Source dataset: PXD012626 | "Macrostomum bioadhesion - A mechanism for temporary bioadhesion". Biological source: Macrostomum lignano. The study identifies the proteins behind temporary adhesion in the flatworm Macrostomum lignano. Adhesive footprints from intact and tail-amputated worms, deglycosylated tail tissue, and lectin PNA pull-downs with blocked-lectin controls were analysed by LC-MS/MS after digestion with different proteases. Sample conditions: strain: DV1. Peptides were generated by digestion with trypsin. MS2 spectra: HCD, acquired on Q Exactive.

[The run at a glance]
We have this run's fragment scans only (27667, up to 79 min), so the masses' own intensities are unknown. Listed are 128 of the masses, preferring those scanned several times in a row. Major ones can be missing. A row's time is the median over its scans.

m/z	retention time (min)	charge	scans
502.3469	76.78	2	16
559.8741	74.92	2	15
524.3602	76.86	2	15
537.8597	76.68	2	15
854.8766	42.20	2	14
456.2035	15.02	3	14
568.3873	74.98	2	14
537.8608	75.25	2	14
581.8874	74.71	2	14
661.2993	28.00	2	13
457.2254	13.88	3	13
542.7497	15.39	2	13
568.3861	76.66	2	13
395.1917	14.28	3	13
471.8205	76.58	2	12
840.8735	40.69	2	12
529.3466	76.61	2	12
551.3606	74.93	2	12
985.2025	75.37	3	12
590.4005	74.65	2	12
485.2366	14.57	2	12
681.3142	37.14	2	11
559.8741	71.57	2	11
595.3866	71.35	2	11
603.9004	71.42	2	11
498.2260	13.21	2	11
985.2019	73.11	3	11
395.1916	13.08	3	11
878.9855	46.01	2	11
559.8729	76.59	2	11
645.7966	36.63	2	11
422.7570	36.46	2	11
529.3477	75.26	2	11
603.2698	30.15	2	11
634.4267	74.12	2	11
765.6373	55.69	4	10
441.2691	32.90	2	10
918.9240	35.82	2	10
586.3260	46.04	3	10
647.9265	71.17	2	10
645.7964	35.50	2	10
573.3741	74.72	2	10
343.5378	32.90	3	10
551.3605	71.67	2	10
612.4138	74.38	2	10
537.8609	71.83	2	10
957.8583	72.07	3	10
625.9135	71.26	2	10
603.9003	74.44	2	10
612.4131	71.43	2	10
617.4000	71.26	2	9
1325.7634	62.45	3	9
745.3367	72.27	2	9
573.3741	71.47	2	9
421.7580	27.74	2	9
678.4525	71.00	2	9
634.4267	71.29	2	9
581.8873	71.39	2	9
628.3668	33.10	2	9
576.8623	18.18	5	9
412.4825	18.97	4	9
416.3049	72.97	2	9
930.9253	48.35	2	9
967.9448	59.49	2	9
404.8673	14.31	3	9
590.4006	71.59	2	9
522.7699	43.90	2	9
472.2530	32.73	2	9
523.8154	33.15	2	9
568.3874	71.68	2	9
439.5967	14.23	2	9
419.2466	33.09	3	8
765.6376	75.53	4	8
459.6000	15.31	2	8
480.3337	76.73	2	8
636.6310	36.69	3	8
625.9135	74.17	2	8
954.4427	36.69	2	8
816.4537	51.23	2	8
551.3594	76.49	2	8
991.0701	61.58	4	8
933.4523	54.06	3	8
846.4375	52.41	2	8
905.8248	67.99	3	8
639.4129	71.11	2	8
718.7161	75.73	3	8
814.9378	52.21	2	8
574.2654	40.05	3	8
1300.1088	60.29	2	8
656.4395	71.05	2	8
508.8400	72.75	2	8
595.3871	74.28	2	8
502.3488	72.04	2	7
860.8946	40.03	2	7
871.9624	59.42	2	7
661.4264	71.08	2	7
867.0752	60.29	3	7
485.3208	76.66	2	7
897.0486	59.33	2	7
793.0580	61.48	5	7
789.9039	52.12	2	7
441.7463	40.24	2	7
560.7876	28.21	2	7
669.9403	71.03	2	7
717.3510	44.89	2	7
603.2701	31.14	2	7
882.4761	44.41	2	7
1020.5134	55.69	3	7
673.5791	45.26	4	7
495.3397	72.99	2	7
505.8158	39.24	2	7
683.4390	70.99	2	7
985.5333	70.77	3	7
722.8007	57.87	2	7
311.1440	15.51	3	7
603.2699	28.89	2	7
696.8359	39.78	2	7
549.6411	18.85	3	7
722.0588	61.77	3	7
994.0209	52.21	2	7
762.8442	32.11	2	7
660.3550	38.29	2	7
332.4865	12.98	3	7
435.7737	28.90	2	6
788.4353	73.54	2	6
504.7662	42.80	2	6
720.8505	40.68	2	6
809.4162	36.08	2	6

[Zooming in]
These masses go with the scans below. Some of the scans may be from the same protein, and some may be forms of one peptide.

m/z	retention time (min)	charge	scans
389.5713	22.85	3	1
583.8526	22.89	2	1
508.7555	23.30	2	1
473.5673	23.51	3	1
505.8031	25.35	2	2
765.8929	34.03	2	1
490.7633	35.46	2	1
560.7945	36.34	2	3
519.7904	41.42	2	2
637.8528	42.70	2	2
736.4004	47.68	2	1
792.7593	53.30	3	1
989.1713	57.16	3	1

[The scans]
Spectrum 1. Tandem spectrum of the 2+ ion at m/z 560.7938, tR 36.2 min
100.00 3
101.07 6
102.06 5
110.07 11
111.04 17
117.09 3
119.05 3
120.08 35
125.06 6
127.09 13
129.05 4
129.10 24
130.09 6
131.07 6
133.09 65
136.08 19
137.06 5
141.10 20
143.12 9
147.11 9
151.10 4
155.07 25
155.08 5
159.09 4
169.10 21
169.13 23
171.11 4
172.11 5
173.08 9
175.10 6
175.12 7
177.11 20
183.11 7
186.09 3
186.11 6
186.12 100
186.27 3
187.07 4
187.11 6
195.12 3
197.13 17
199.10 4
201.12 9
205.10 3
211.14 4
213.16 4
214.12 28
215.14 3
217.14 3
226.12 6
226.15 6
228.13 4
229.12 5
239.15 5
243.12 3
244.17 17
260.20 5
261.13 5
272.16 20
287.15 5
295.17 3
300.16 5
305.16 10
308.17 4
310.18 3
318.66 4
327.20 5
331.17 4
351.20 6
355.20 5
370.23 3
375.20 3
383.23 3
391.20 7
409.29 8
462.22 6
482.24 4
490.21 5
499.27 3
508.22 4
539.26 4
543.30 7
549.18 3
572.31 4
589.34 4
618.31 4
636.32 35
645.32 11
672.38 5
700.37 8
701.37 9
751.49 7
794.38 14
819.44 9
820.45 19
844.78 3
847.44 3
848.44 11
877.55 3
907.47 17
Proposed sequence: NVLGTPGMGFK (confidence 0.99)
From: Medium-chain specific acyl-CoA dehydrogenase, mitochondrial (BOX15_Mlig008533g1, A0A267EL50)
Interpreted peaks:
immonium F 120.08
y1-H2O 129.10
y1-NH3 130.09
y1 147.11
a2 186.12
b2 214.12
int LGT 272.16
b3-NH3 310.18
y6(2+) 318.66
b3 327.20
y3 351.20
y4 482.24
int PGMGF 490.21
y5 539.26
y6 636.32
y8 794.38
y9 907.47

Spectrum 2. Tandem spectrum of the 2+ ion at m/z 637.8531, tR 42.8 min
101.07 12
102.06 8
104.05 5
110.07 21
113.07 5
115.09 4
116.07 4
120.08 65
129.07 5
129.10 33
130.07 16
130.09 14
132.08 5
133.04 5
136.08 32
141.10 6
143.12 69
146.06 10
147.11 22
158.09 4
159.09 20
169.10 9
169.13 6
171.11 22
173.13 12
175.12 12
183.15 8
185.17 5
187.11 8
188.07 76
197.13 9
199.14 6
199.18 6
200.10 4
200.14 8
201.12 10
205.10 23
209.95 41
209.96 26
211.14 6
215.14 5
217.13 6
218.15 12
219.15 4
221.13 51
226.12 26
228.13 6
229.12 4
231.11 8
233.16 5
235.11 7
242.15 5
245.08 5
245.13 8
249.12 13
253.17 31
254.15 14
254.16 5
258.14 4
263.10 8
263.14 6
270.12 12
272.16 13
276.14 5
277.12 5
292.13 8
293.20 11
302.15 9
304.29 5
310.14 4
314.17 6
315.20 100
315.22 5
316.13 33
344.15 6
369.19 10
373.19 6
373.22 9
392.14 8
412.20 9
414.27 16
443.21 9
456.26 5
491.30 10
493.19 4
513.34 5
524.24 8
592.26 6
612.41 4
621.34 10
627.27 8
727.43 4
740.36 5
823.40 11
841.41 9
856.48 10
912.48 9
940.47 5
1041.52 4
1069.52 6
Proposed sequence: GITFEDVVVPAK (confidence 0.99)
From: Medium-chain specific acyl-CoA dehydrogenase, mitochondrial (BOX15_Mlig008533g1, A0A267EL50)
Interpreted peaks:
immonium E 102.06
immonium F 120.08
y1-H2O 129.10
y1-NH3 130.09
a2 143.12
y1 147.11
b2 171.11
y2-H2O 200.14
y2-NH3 201.12
y2 218.15
b3-H2O 254.15
b3 272.16
int DVV 314.17
y3 315.20
int EDV 344.15
int FED 392.14
y4 414.27
int EDVV 443.21
int TFED 493.19
y5 513.34
y6 612.41
y7 727.43
y8 856.48

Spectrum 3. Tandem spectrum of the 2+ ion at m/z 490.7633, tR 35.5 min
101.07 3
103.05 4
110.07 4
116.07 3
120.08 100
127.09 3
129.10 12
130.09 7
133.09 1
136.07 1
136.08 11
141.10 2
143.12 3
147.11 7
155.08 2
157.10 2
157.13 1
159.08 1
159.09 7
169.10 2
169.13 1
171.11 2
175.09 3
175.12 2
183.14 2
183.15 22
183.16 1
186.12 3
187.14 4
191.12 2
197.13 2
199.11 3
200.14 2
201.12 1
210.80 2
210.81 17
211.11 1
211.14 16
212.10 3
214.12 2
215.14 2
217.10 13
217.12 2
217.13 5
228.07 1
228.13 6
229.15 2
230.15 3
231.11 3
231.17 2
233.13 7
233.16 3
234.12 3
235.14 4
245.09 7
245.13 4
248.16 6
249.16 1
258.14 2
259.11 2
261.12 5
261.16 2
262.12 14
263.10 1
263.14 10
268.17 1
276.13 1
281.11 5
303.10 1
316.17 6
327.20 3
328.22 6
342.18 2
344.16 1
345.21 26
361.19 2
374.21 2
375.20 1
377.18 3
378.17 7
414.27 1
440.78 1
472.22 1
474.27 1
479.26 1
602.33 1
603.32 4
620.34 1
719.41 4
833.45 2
Proposed sequence: FNVQFPTK (confidence 0.99)
From: Uncharacterized protein (BOX15_Mlig016125g1, A0A267F615)
Interpreted peaks:
immonium Q 101.07
immonium F 120.08
y1-H2O 129.10
y1-NH3 130.09
y1 147.11
int PT-CO 171.11
int NV-CO 186.12
int PT 199.11
int VQ-CO 200.14
int NV 214.12
int FP-CO 217.13
int VQ 228.13
y2-H2O 230.15
a2 234.12
b2-NH3 245.09
int FP 245.13
y2 248.16
b2 262.12
int QF 276.13
y3-H2O 327.20
int NVQ 342.18
b3-NH3 344.16
y3 345.21
b3 361.19
int VQF 375.20
b4-NH3 472.22
y4-H2O 474.27
y5-H2O 602.33
y5-NH3 603.32
y5 620.34
y6 719.41
y7 833.45

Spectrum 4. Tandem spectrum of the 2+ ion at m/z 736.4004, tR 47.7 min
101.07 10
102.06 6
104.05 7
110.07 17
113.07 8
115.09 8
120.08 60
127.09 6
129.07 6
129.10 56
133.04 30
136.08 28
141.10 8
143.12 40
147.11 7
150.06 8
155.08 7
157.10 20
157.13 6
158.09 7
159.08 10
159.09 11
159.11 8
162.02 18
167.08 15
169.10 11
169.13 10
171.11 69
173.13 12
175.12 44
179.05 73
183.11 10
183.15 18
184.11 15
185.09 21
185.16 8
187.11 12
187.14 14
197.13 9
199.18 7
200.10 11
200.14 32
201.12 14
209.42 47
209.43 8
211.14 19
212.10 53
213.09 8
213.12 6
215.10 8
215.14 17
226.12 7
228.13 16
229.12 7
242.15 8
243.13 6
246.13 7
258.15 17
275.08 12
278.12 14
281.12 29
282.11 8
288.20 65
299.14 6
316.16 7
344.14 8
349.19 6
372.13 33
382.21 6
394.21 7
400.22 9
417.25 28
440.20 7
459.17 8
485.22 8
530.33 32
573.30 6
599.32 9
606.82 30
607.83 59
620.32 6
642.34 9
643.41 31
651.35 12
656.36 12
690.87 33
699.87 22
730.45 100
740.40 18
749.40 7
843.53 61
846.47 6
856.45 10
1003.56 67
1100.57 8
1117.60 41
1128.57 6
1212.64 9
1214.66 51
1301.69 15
Proposed sequence: VASPNC(cam)LSLLELR (confidence 0.99)
From: Elongation factor Ts, mitochondrial (BOX15_Mlig000014g3, A0A267DU60)
Interpreted peaks:
immonium E 102.06
immonium C(cam) 133.04
a2 143.12
y1-NH3 158.09
b2 171.11
y1 175.12
b3 258.15
int SPN-H2O 281.12
y2 288.20
int SPN 299.14
int PNC(cam) 372.13
y3-NH3 400.22
y3 417.25
int SPNC(cam) 459.17
int PNC(cam)L 485.22
y4 530.33
y10-NH3(2+) 599.32
y10(2+) 607.83
y11-H2O(2+) 642.34
y5 643.41
y11(2+) 651.35
y6 730.45
y7 843.53
y8 1003.56
y9-NH3 1100.57
y9 1117.60
y10 1214.66
y11 1301.69

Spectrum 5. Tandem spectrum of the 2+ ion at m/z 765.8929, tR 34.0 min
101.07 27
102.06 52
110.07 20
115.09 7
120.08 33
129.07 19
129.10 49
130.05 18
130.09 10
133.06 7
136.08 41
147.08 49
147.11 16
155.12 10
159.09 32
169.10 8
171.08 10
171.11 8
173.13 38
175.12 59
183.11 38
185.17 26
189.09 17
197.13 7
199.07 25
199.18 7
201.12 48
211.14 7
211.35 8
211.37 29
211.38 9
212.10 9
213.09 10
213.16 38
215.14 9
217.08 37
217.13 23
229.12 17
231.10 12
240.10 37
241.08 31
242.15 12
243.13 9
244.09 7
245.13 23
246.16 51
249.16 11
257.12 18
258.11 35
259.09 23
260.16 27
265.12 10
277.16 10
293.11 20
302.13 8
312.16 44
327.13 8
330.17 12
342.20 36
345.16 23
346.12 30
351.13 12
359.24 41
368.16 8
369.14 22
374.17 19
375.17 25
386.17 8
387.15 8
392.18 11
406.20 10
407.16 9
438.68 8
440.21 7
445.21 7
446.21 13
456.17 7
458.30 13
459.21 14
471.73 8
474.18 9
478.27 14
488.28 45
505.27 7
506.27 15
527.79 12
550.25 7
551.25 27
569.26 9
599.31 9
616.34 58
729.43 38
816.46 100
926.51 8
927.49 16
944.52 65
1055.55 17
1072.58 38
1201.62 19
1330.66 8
Proposed sequence: LSEEQQSLQELAR (confidence 0.99)
From: Medium-chain specific acyl-CoA dehydrogenase, mitochondrial (BOX15_Mlig008533g1, A0A267EL50)
Interpreted peaks:
immonium Q 101.07
immonium E 102.06
a2 173.13
y1 175.12
b2-H2O 183.11
b2 201.12
y2 246.16
b3-H2O 312.16
b3 330.17
int SEE 346.12
y3 359.24
int EQQ-H2O 368.16
int EEQ-H2O 369.14
int EQQ 386.17
int EEQ 387.15
b4 459.21
int SEEQ 474.18
y4 488.28
y9-H2O(2+) 527.79
b5-H2O 569.26
y5-NH3 599.31
y5 616.34
y6 729.43
y7 816.46
y8-H2O 926.51
y8-NH3 927.49
y8 944.52
y9-NH3 1055.55
y9 1072.58
y10 1201.62
y11 1330.66

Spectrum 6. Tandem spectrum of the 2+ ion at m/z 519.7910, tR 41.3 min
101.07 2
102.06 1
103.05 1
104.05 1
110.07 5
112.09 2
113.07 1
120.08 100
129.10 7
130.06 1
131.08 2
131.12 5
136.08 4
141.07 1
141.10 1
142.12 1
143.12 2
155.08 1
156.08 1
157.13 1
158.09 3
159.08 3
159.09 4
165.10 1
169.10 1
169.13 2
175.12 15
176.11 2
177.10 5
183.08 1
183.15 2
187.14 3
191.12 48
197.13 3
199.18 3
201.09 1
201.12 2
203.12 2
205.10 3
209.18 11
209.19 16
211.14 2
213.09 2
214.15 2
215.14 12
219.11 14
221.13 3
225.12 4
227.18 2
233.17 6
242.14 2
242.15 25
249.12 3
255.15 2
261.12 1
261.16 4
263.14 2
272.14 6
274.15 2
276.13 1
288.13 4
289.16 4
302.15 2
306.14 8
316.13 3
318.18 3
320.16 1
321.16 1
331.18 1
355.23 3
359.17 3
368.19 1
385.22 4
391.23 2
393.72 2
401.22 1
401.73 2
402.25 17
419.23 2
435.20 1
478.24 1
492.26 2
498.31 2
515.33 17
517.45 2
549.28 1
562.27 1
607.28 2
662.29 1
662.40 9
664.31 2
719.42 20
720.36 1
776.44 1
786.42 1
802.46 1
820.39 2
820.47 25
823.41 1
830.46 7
Proposed sequence: AFTGFIINR (confidence 0.99)
From: a variant or close relative of Medium-chain specific acyl-CoA dehydrogenase, mitochondrial (BOX15_Mlig008533g1, A0A267EL50)
Interpreted peaks:
immonium R-NH3 112.09
immonium F 120.08
int TG-CO 131.08
int TG-H2O 141.07
y1-NH3 158.09
int TG 159.08
y1 175.12
int GF-CO 177.10
a2 191.12
int II-CO 199.18
int GF 205.10
b2 219.11
int FT-CO 221.13
int II 227.18
int FI-CO 233.17
int FT 249.12
int FI 261.16
y2-NH3 272.14
int FTG-H2O 288.13
y2 289.16
b3-H2O 302.15
int FTG 306.14
int GFI 318.18
b3 320.16
b4-H2O 359.17
y3-NH3 385.22
y7-H2O(2+) 401.73
y3 402.25
int TGFI 419.23
y4-NH3 498.31
y4 515.33
y5 662.40
y6 719.42
y7-H2O 802.46
y7 820.47

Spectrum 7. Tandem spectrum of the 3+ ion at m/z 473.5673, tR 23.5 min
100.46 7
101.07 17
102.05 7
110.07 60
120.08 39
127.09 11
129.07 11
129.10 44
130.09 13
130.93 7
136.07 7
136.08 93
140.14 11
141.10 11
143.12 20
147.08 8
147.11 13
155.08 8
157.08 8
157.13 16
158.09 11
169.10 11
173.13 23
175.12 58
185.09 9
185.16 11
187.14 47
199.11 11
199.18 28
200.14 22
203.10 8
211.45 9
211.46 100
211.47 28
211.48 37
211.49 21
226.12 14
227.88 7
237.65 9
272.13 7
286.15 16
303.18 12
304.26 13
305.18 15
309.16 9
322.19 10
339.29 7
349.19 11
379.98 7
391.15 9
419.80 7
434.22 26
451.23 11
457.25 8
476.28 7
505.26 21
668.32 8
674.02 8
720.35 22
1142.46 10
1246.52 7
Proposed sequence: ALHEATQYAMQR (confidence 0.99)
From: Medium-chain specific acyl-CoA dehydrogenase, mitochondrial (BOX15_Mlig008533g1, A0A267EL50)
Interpreted peaks:
immonium Q 101.07
immonium E 102.05
immonium H 110.07
immonium Y 136.08
a2 157.13
y1-NH3 158.09
y1 175.12
b4(2+) 226.12
y2-NH3 286.15
y2 303.18
b3 322.19
y3 434.22
b4 451.23
y4 505.26
y5 668.32

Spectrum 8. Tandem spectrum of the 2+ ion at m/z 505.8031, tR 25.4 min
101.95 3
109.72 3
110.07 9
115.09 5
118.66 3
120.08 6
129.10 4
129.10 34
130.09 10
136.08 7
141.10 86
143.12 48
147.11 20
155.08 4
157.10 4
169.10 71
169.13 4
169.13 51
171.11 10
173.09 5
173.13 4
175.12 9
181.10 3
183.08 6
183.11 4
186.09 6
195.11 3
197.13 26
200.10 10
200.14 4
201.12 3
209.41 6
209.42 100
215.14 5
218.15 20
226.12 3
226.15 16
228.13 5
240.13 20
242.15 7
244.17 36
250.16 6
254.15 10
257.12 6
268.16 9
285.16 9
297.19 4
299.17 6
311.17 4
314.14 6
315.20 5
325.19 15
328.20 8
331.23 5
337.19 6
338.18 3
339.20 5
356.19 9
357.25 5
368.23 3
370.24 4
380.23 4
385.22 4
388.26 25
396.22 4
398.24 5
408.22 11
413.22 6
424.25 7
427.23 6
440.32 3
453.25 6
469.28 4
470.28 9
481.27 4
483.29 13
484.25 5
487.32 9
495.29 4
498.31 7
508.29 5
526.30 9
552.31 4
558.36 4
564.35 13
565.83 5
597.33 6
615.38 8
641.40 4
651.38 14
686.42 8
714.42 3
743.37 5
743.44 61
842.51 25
Proposed sequence: APVGAGAVGIAK (confidence 0.99)
From: Medium-chain specific acyl-CoA dehydrogenase, mitochondrial (BOX15_Mlig008533g1, A0A267EL50)
Interpreted peaks:
y1-H2O 129.10
y1-NH3 130.09
a2 141.10
y1 147.11
b2 169.10
int GAG 186.09
int AGA 200.10
y2-H2O 200.14
y2-NH3 201.12
y2 218.15
int VGA 228.13
int GIA 242.15
b3-H2O 250.16
int PVG 254.15
int GAGA 257.12
b3 268.16
int VGAG 285.16
a4 297.19
int AGAV 299.17
b4 325.19
y3 331.23
a5 368.23
y4-H2O 370.24
y4 388.26
b5 396.22
b6 453.25
y11(2+) 470.28
y5 487.32
y6 558.36
y7 615.38
y8 686.42
y9 743.44
y10 842.51

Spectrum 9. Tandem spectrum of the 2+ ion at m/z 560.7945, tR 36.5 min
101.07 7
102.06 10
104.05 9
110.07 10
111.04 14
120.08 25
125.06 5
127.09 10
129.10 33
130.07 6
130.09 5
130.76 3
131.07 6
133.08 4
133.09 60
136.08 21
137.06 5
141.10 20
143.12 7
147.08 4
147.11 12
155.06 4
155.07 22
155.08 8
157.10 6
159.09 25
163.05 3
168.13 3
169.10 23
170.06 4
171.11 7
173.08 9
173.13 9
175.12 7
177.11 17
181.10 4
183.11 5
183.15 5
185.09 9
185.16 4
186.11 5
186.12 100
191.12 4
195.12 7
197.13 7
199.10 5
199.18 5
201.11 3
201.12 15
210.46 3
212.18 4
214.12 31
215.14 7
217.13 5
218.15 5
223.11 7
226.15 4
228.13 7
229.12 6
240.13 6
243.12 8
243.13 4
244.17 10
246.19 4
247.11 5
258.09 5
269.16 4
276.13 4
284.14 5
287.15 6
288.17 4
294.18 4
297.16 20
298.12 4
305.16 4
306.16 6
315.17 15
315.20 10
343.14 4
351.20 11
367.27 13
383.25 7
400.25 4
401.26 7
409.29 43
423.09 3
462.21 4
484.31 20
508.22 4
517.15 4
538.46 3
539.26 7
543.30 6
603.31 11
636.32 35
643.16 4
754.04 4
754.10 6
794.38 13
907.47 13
Same precursor as scan 1 and at about the same time. The peaks in common include scan 1's b2, y1, y3, y5, y6, y8 and y9.
Proposed sequence: NVLGTPGMGFK (confidence 0.99)
From: Medium-chain specific acyl-CoA dehydrogenase, mitochondrial (BOX15_Mlig008533g1, A0A267EL50)
Interpreted peaks:
immonium M 104.05
immonium F 120.08
y1-H2O 129.10
y1-NH3 130.09
y1 147.11
a2 186.12
b2 214.12
y2 294.18
int PGMG 343.14
y3 351.20
y5 539.26
y6 636.32
y8 794.38
y9 907.47

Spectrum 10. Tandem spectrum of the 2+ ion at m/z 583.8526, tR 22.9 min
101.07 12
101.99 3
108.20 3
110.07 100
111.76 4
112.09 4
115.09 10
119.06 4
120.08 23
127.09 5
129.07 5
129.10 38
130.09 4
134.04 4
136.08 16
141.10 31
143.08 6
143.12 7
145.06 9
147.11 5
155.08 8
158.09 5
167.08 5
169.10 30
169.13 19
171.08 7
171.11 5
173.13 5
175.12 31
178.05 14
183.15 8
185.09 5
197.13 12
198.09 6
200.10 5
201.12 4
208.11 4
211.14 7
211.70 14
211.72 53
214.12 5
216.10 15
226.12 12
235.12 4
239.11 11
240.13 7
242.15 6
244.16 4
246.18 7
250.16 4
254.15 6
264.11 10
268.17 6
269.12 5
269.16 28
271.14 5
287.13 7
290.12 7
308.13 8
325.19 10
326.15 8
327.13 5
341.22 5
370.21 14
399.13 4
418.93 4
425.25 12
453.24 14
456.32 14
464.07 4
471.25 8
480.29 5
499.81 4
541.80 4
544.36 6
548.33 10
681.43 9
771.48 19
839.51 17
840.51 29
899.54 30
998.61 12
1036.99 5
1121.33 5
Compared with scan 8, the neutral mass is about 156.10 Da heavier. Shared peaks include that scan's b2, b3, b4 and b6. Shifted by that mass, divided by the ion's charge: scan 8's y4 to 544.36 (y5 here), y7 to 771.48 (y8 here), y9 to 899.54 (y10 here), y10 to 998.61 (y11 here), y11(2+) to 548.33 (y12(2+) here).
Proposed sequence: APVGAGAVGIAKR (confidence 0.99)
From: Medium-chain specific acyl-CoA dehydrogenase, mitochondrial (BOX15_Mlig008533g1, A0A267EL50)
Interpreted peaks:
immonium R-NH3 112.09
a2 141.10
y1-NH3 158.09
b2 169.10
y1 175.12
int AGA 200.10
int GIA 242.15
b3-H2O 250.16
int PVG 254.15
b3 268.17
b4 325.19
int AVGI 341.22
a6 425.25
b6 453.24
y11(2+) 499.81
y5 544.36
y12(2+) 548.33
y8 771.48
y10 899.54
y11 998.61

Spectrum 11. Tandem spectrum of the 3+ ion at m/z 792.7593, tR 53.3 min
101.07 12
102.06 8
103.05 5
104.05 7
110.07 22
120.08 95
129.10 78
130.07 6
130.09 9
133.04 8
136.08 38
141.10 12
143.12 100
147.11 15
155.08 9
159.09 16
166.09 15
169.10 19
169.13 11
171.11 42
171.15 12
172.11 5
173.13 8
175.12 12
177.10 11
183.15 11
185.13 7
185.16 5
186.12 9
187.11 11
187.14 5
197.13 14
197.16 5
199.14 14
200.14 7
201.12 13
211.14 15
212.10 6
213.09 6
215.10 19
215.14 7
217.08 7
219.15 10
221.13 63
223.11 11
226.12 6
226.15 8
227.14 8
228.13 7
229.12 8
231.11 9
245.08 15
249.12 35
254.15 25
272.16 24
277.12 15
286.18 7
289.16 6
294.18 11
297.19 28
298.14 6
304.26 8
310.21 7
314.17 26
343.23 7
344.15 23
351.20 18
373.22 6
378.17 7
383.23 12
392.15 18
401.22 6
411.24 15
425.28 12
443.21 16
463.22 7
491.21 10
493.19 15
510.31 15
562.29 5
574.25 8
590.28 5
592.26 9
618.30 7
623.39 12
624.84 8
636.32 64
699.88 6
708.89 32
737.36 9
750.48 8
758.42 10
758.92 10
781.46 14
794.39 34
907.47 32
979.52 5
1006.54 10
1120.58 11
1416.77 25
Relative to scan 2, the neutral mass is about 1101.56 Da heavier. The peaks in common include scan 2's b2, b3 and y1. Moved by the same mass: that scan's y3 to 1416.77 (y14 here).
Proposed sequence: GITFEDVVVPAKNVLGTPGMGFK (confidence 0.99)
From: Medium-chain specific acyl-CoA dehydrogenase, mitochondrial (BOX15_Mlig008533g1, A0A267EL50)
Interpreted peaks:
immonium E 102.06
immonium M 104.05
immonium F 120.08
y1-H2O 129.10
y1-NH3 130.09
a2 143.12
y1 147.11
b2 171.11
b3-H2O 254.15
b3 272.16
y2 294.18
int PAK 297.19
int DVV 314.17
int EDV 344.15
y3 351.20
int TFE 378.17
int FED 392.15
b4-H2O 401.22
int PAKN 411.24
int EDVV 443.21
int FEDV 491.21
int TFED 493.19
int PAKNV 510.31
int PAKNVL 623.39
y12(2+) 624.84
y6 636.32
y14-H2O(2+) 699.88
y14(2+) 708.89
y7 737.36
y15(2+) 758.42
y15(2+) 13C 758.92
y8 794.39
y9 907.47
y19(2+) 979.52
y10 1006.54
y11 1120.58
y14 1416.77

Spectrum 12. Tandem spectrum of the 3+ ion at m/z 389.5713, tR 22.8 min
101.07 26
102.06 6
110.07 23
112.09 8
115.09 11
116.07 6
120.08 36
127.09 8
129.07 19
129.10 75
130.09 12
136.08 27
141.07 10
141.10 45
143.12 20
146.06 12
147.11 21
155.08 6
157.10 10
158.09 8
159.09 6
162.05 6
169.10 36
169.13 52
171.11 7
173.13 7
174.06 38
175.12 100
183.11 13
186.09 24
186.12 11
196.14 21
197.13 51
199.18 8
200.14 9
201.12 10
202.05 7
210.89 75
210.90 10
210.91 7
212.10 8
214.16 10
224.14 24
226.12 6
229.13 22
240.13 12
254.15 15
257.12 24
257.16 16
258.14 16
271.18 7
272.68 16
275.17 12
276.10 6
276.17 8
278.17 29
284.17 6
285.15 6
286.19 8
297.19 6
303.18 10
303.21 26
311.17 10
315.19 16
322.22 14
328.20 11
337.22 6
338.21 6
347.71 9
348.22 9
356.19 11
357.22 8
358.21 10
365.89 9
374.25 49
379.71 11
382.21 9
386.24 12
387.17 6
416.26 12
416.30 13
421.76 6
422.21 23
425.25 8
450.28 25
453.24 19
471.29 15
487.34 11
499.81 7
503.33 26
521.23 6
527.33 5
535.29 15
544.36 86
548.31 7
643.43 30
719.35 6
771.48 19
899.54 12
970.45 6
The same neutral mass as scan 10, in a different charge state and at about the same time. Recurring here: that scan's b2, b6, y1, y5, y8, y10 and y11(2+).
Proposed sequence: APVGAGAVGIAKR (confidence 0.99)
From: Medium-chain specific acyl-CoA dehydrogenase, mitochondrial (BOX15_Mlig008533g1, A0A267EL50)
Interpreted peaks:
immonium R-NH3 112.09
a2 141.10
y1-NH3 158.09
b2 169.10
y1 175.12
int GAG 186.09
int PVG 254.15
int GAGA 257.12
y5(2+) 272.68
int VGAG 285.15
y2-NH3 286.19
y2 303.21
y6(2+) 322.22
y3-NH3 357.22
y12(3+) 365.89
y3 374.25
int PVGAG 382.21
y8(2+) 386.24
y9(2+) 421.76
a6 425.25
y10(2+) 450.28
b6 453.24
y4 487.34
y11(2+) 499.81
y5-NH3 527.33
y5 544.36
y6 643.43
y8 771.48
y10 899.54

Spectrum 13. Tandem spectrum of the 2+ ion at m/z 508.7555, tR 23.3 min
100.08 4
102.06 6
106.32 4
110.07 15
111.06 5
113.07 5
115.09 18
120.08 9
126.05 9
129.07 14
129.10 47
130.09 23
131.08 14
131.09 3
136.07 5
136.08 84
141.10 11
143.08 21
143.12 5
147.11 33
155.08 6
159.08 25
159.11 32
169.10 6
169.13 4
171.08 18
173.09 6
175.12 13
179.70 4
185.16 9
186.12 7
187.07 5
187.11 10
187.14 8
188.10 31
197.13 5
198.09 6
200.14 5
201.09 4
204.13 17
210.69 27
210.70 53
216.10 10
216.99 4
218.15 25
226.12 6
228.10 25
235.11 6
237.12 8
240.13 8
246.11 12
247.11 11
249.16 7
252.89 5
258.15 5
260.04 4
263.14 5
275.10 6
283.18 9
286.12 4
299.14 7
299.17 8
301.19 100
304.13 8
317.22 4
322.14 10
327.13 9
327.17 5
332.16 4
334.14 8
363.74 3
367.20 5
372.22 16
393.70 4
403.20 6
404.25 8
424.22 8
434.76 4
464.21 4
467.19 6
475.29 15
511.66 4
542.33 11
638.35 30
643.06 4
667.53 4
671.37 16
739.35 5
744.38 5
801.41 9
Proposed sequence: NTYYASVAK (confidence 0.99)
From: Medium-chain specific acyl-CoA dehydrogenase, mitochondrial (BOX15_Mlig008533g1, A0A267EL50)
Interpreted peaks:
y1-H2O 129.10
y1-NH3 130.09
immonium Y 136.08
y1 147.11
a2 188.10
b2-H2O 198.09
y2-H2O 200.14
b2 216.10
y2 218.15
int ASV-H2O 240.13
int ASV 258.15
int YAS-H2O 304.13
y3 317.22
int YAS 322.14
y4 404.25
y5 475.29
y6 638.35
y7 801.41

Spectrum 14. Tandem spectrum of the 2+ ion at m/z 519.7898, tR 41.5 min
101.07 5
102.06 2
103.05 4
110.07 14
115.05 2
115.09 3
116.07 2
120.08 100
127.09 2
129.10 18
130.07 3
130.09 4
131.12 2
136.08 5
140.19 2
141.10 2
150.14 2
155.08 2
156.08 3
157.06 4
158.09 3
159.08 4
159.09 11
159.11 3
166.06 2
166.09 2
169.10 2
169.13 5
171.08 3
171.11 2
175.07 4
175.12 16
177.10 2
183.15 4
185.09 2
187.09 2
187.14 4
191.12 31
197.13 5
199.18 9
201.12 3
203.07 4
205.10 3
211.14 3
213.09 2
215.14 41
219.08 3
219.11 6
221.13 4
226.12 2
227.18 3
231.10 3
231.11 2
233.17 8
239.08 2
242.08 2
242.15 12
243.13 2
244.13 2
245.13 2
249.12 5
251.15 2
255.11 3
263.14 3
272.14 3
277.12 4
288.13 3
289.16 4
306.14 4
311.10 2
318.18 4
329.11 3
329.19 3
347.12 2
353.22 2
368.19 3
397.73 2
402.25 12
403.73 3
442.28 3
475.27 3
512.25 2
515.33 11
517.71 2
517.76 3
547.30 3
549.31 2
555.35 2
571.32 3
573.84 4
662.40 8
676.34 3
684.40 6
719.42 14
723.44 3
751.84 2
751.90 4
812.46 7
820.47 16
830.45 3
Same precursor as scan 6 and at about the same time. The peaks in common include that scan's b2, y1, y2, y3, y4, y5, y6 and y7.
Proposed sequence: AFTGFIINR (confidence 0.99)
From: a variant or close relative of Medium-chain specific acyl-CoA dehydrogenase, mitochondrial (BOX15_Mlig008533g1, A0A267EL50)
Interpreted peaks:
immonium F 120.08
y1-NH3 158.09
y1 175.12
a2 191.12
b2 219.11
y2-NH3 272.14
int FTG-H2O 288.13
y2 289.16
int FTG 306.14
int GFI 318.18
y3 402.25
y8-H2O(2+) 475.27
y4 515.33
y5 662.40
y6 719.42
y7 820.47

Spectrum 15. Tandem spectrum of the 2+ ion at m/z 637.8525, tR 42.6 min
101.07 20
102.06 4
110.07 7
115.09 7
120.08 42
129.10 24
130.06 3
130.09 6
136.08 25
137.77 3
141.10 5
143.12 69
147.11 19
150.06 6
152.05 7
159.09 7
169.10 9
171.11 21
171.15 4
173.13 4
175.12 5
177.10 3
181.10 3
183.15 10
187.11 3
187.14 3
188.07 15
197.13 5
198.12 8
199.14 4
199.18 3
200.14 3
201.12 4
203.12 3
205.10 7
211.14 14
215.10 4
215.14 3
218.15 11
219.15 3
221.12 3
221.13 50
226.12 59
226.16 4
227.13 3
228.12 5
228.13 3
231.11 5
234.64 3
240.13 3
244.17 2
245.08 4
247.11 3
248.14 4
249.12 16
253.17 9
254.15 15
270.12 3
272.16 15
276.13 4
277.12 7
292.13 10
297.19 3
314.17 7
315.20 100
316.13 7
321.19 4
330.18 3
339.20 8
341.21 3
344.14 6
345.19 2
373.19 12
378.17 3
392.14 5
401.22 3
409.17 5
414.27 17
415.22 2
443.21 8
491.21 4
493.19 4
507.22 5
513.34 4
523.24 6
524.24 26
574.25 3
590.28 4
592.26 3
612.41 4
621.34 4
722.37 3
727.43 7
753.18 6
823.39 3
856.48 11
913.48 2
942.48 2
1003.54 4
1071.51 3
Same precursor as scan 2 and at about the same time. Shared peaks include that scan's y1, y2, y3, y4, y5, y6, y7 and y8.
Proposed sequence: GITFEDVVVPAK (confidence 0.99)
From: Medium-chain specific acyl-CoA dehydrogenase, mitochondrial (BOX15_Mlig008533g1, A0A267EL50)
Interpreted peaks:
immonium E 102.06
immonium F 120.08
y1-H2O 129.10
y1-NH3 130.09
a2 143.12
y1 147.11
b2 171.11
y2-H2O 200.14
y2-NH3 201.12
y2 218.15
a3 244.17
b3-H2O 254.15
b3 272.16
y3-H2O 297.19
int DVV 314.17
y3 315.20
int EDV 344.14
int TFE 378.17
int FED 392.14
b4-H2O 401.22
y4 414.27
int EDVV 443.21
int FEDV 491.21
int TFED 493.19
y5 513.34
y6 612.41
y7 727.43
y8 856.48
y9 1003.54

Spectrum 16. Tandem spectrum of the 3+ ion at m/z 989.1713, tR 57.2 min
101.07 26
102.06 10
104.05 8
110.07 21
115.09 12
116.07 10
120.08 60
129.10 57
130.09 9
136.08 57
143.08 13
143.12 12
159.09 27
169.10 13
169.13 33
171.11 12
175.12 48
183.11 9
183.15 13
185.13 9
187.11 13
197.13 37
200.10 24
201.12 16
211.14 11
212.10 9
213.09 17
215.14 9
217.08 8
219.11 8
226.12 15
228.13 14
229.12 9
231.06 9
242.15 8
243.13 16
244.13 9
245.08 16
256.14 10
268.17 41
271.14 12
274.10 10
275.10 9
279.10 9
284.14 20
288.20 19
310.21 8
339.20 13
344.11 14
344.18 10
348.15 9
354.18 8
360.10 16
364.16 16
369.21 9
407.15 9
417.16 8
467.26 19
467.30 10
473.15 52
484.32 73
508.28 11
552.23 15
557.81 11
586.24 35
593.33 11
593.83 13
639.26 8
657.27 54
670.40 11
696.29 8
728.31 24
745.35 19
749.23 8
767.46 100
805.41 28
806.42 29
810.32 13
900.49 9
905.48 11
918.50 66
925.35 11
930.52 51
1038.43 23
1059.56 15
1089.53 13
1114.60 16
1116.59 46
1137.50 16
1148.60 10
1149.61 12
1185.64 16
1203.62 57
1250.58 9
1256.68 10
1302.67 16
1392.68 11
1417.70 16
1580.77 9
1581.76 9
Proposed sequence: KFTADEILPVAAQ(deam)YDVSGEYPWPVIR (confidence 0.80); or KFTADEILPVAAQYDVSGEYPWPVIR with an M+1 precursor (confidence 0.10)
From: Medium-chain specific acyl-CoA dehydrogenase, mitochondrial (BOX15_Mlig008533g1, A0A267EL50)
Interpreted peaks for the first candidate:
immonium E 102.06
int AA-CO 115.09
immonium F 120.08
immonium Y 136.08
int AA 143.08
int VA-CO 143.12
immonium W 159.09
int VS-H2O 169.10
int PV-CO 169.13
int VA 171.11
y1 175.12
int LP-CO 183.15
int VS 187.11
int PV 197.13
int LP 211.14
int EI-CO 215.14
int DE-CO 217.08
int VSG-H2O 226.12
int VAA 242.15
int EI 243.13
int VSG 244.13
int DE 245.08
int PW-CO 256.14
int PVA 268.17
int SGE 274.10
int YD 279.10
int PW 284.14
y2 288.20
int LPV 310.21
int PVAA 339.20
int TADE 417.16
y4-NH3 467.30
y4 484.32
b9(2+) 508.28
b10(2+) 557.81
b11(2+) 593.33
b11(2+) 13C 593.83
y5 670.40
y6 767.46
b7 805.41
b8-H2O 900.49
b8 918.50
y7 930.52
y8 1059.56
b10 1114.60
y9 1116.59
b11 1185.64
y10 1203.62
b12 1256.68
y11 1302.67
y12 1417.70
y13 1580.77
y13 13C 1581.76

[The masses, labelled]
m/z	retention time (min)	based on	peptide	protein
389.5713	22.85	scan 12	APVGAGAVGIAKR	Medium-chain specific acyl-CoA dehydrogenase, mitochondrial (A0A267EL50)
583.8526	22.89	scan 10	APVGAGAVGIAKR	Medium-chain specific acyl-CoA dehydrogenase, mitochondrial (A0A267EL50)
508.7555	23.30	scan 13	NTYYASVAK	Medium-chain specific acyl-CoA dehydrogenase, mitochondrial (A0A267EL50)
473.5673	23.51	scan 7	ALHEATQYAMQR	Medium-chain specific acyl-CoA dehydrogenase, mitochondrial (A0A267EL50)
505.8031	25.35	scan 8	APVGAGAVGIAK	Medium-chain specific acyl-CoA dehydrogenase, mitochondrial (A0A267EL50)
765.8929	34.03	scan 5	LSEEQQSLQELAR	Medium-chain specific acyl-CoA dehydrogenase, mitochondrial (A0A267EL50)
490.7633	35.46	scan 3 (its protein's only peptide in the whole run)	FNVQFPTK	Uncharacterized protein (A0A267F615) (rests on one peptide)
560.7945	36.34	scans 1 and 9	NVLGTPGMGFK	Medium-chain specific acyl-CoA dehydrogenase, mitochondrial (A0A267EL50)
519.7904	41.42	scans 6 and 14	AFTGFIINR	a variant or close relative of Medium-chain specific acyl-CoA dehydrogenase, mitochondrial (A0A267EL50)
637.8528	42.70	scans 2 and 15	GITFEDVVVPAK	Medium-chain specific acyl-CoA dehydrogenase, mitochondrial (A0A267EL50)
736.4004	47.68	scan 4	VASPNC(cam)LSLLELR	Elongation factor Ts, mitochondrial (A0A267DU60)
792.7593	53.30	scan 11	GITFEDVVVPAKNVLGTPGMGFK	Medium-chain specific acyl-CoA dehydrogenase, mitochondrial (A0A267EL50)
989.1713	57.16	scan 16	KFTADEILPVAAQ(deam)YDVSGEYPWPVIR (uncertain)	Medium-chain specific acyl-CoA dehydrogenase, mitochondrial (A0A267EL50)

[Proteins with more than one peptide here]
- Scans 1, 2, 5, 6, 7, 8, 9, 10, 11, 12, 13, 14, 15 and 16: 10 peptides of Medium-chain specific acyl-CoA dehydrogenase, mitochondrial (BOX15_Mlig008533g1, A0A267EL50) or of its close relatives.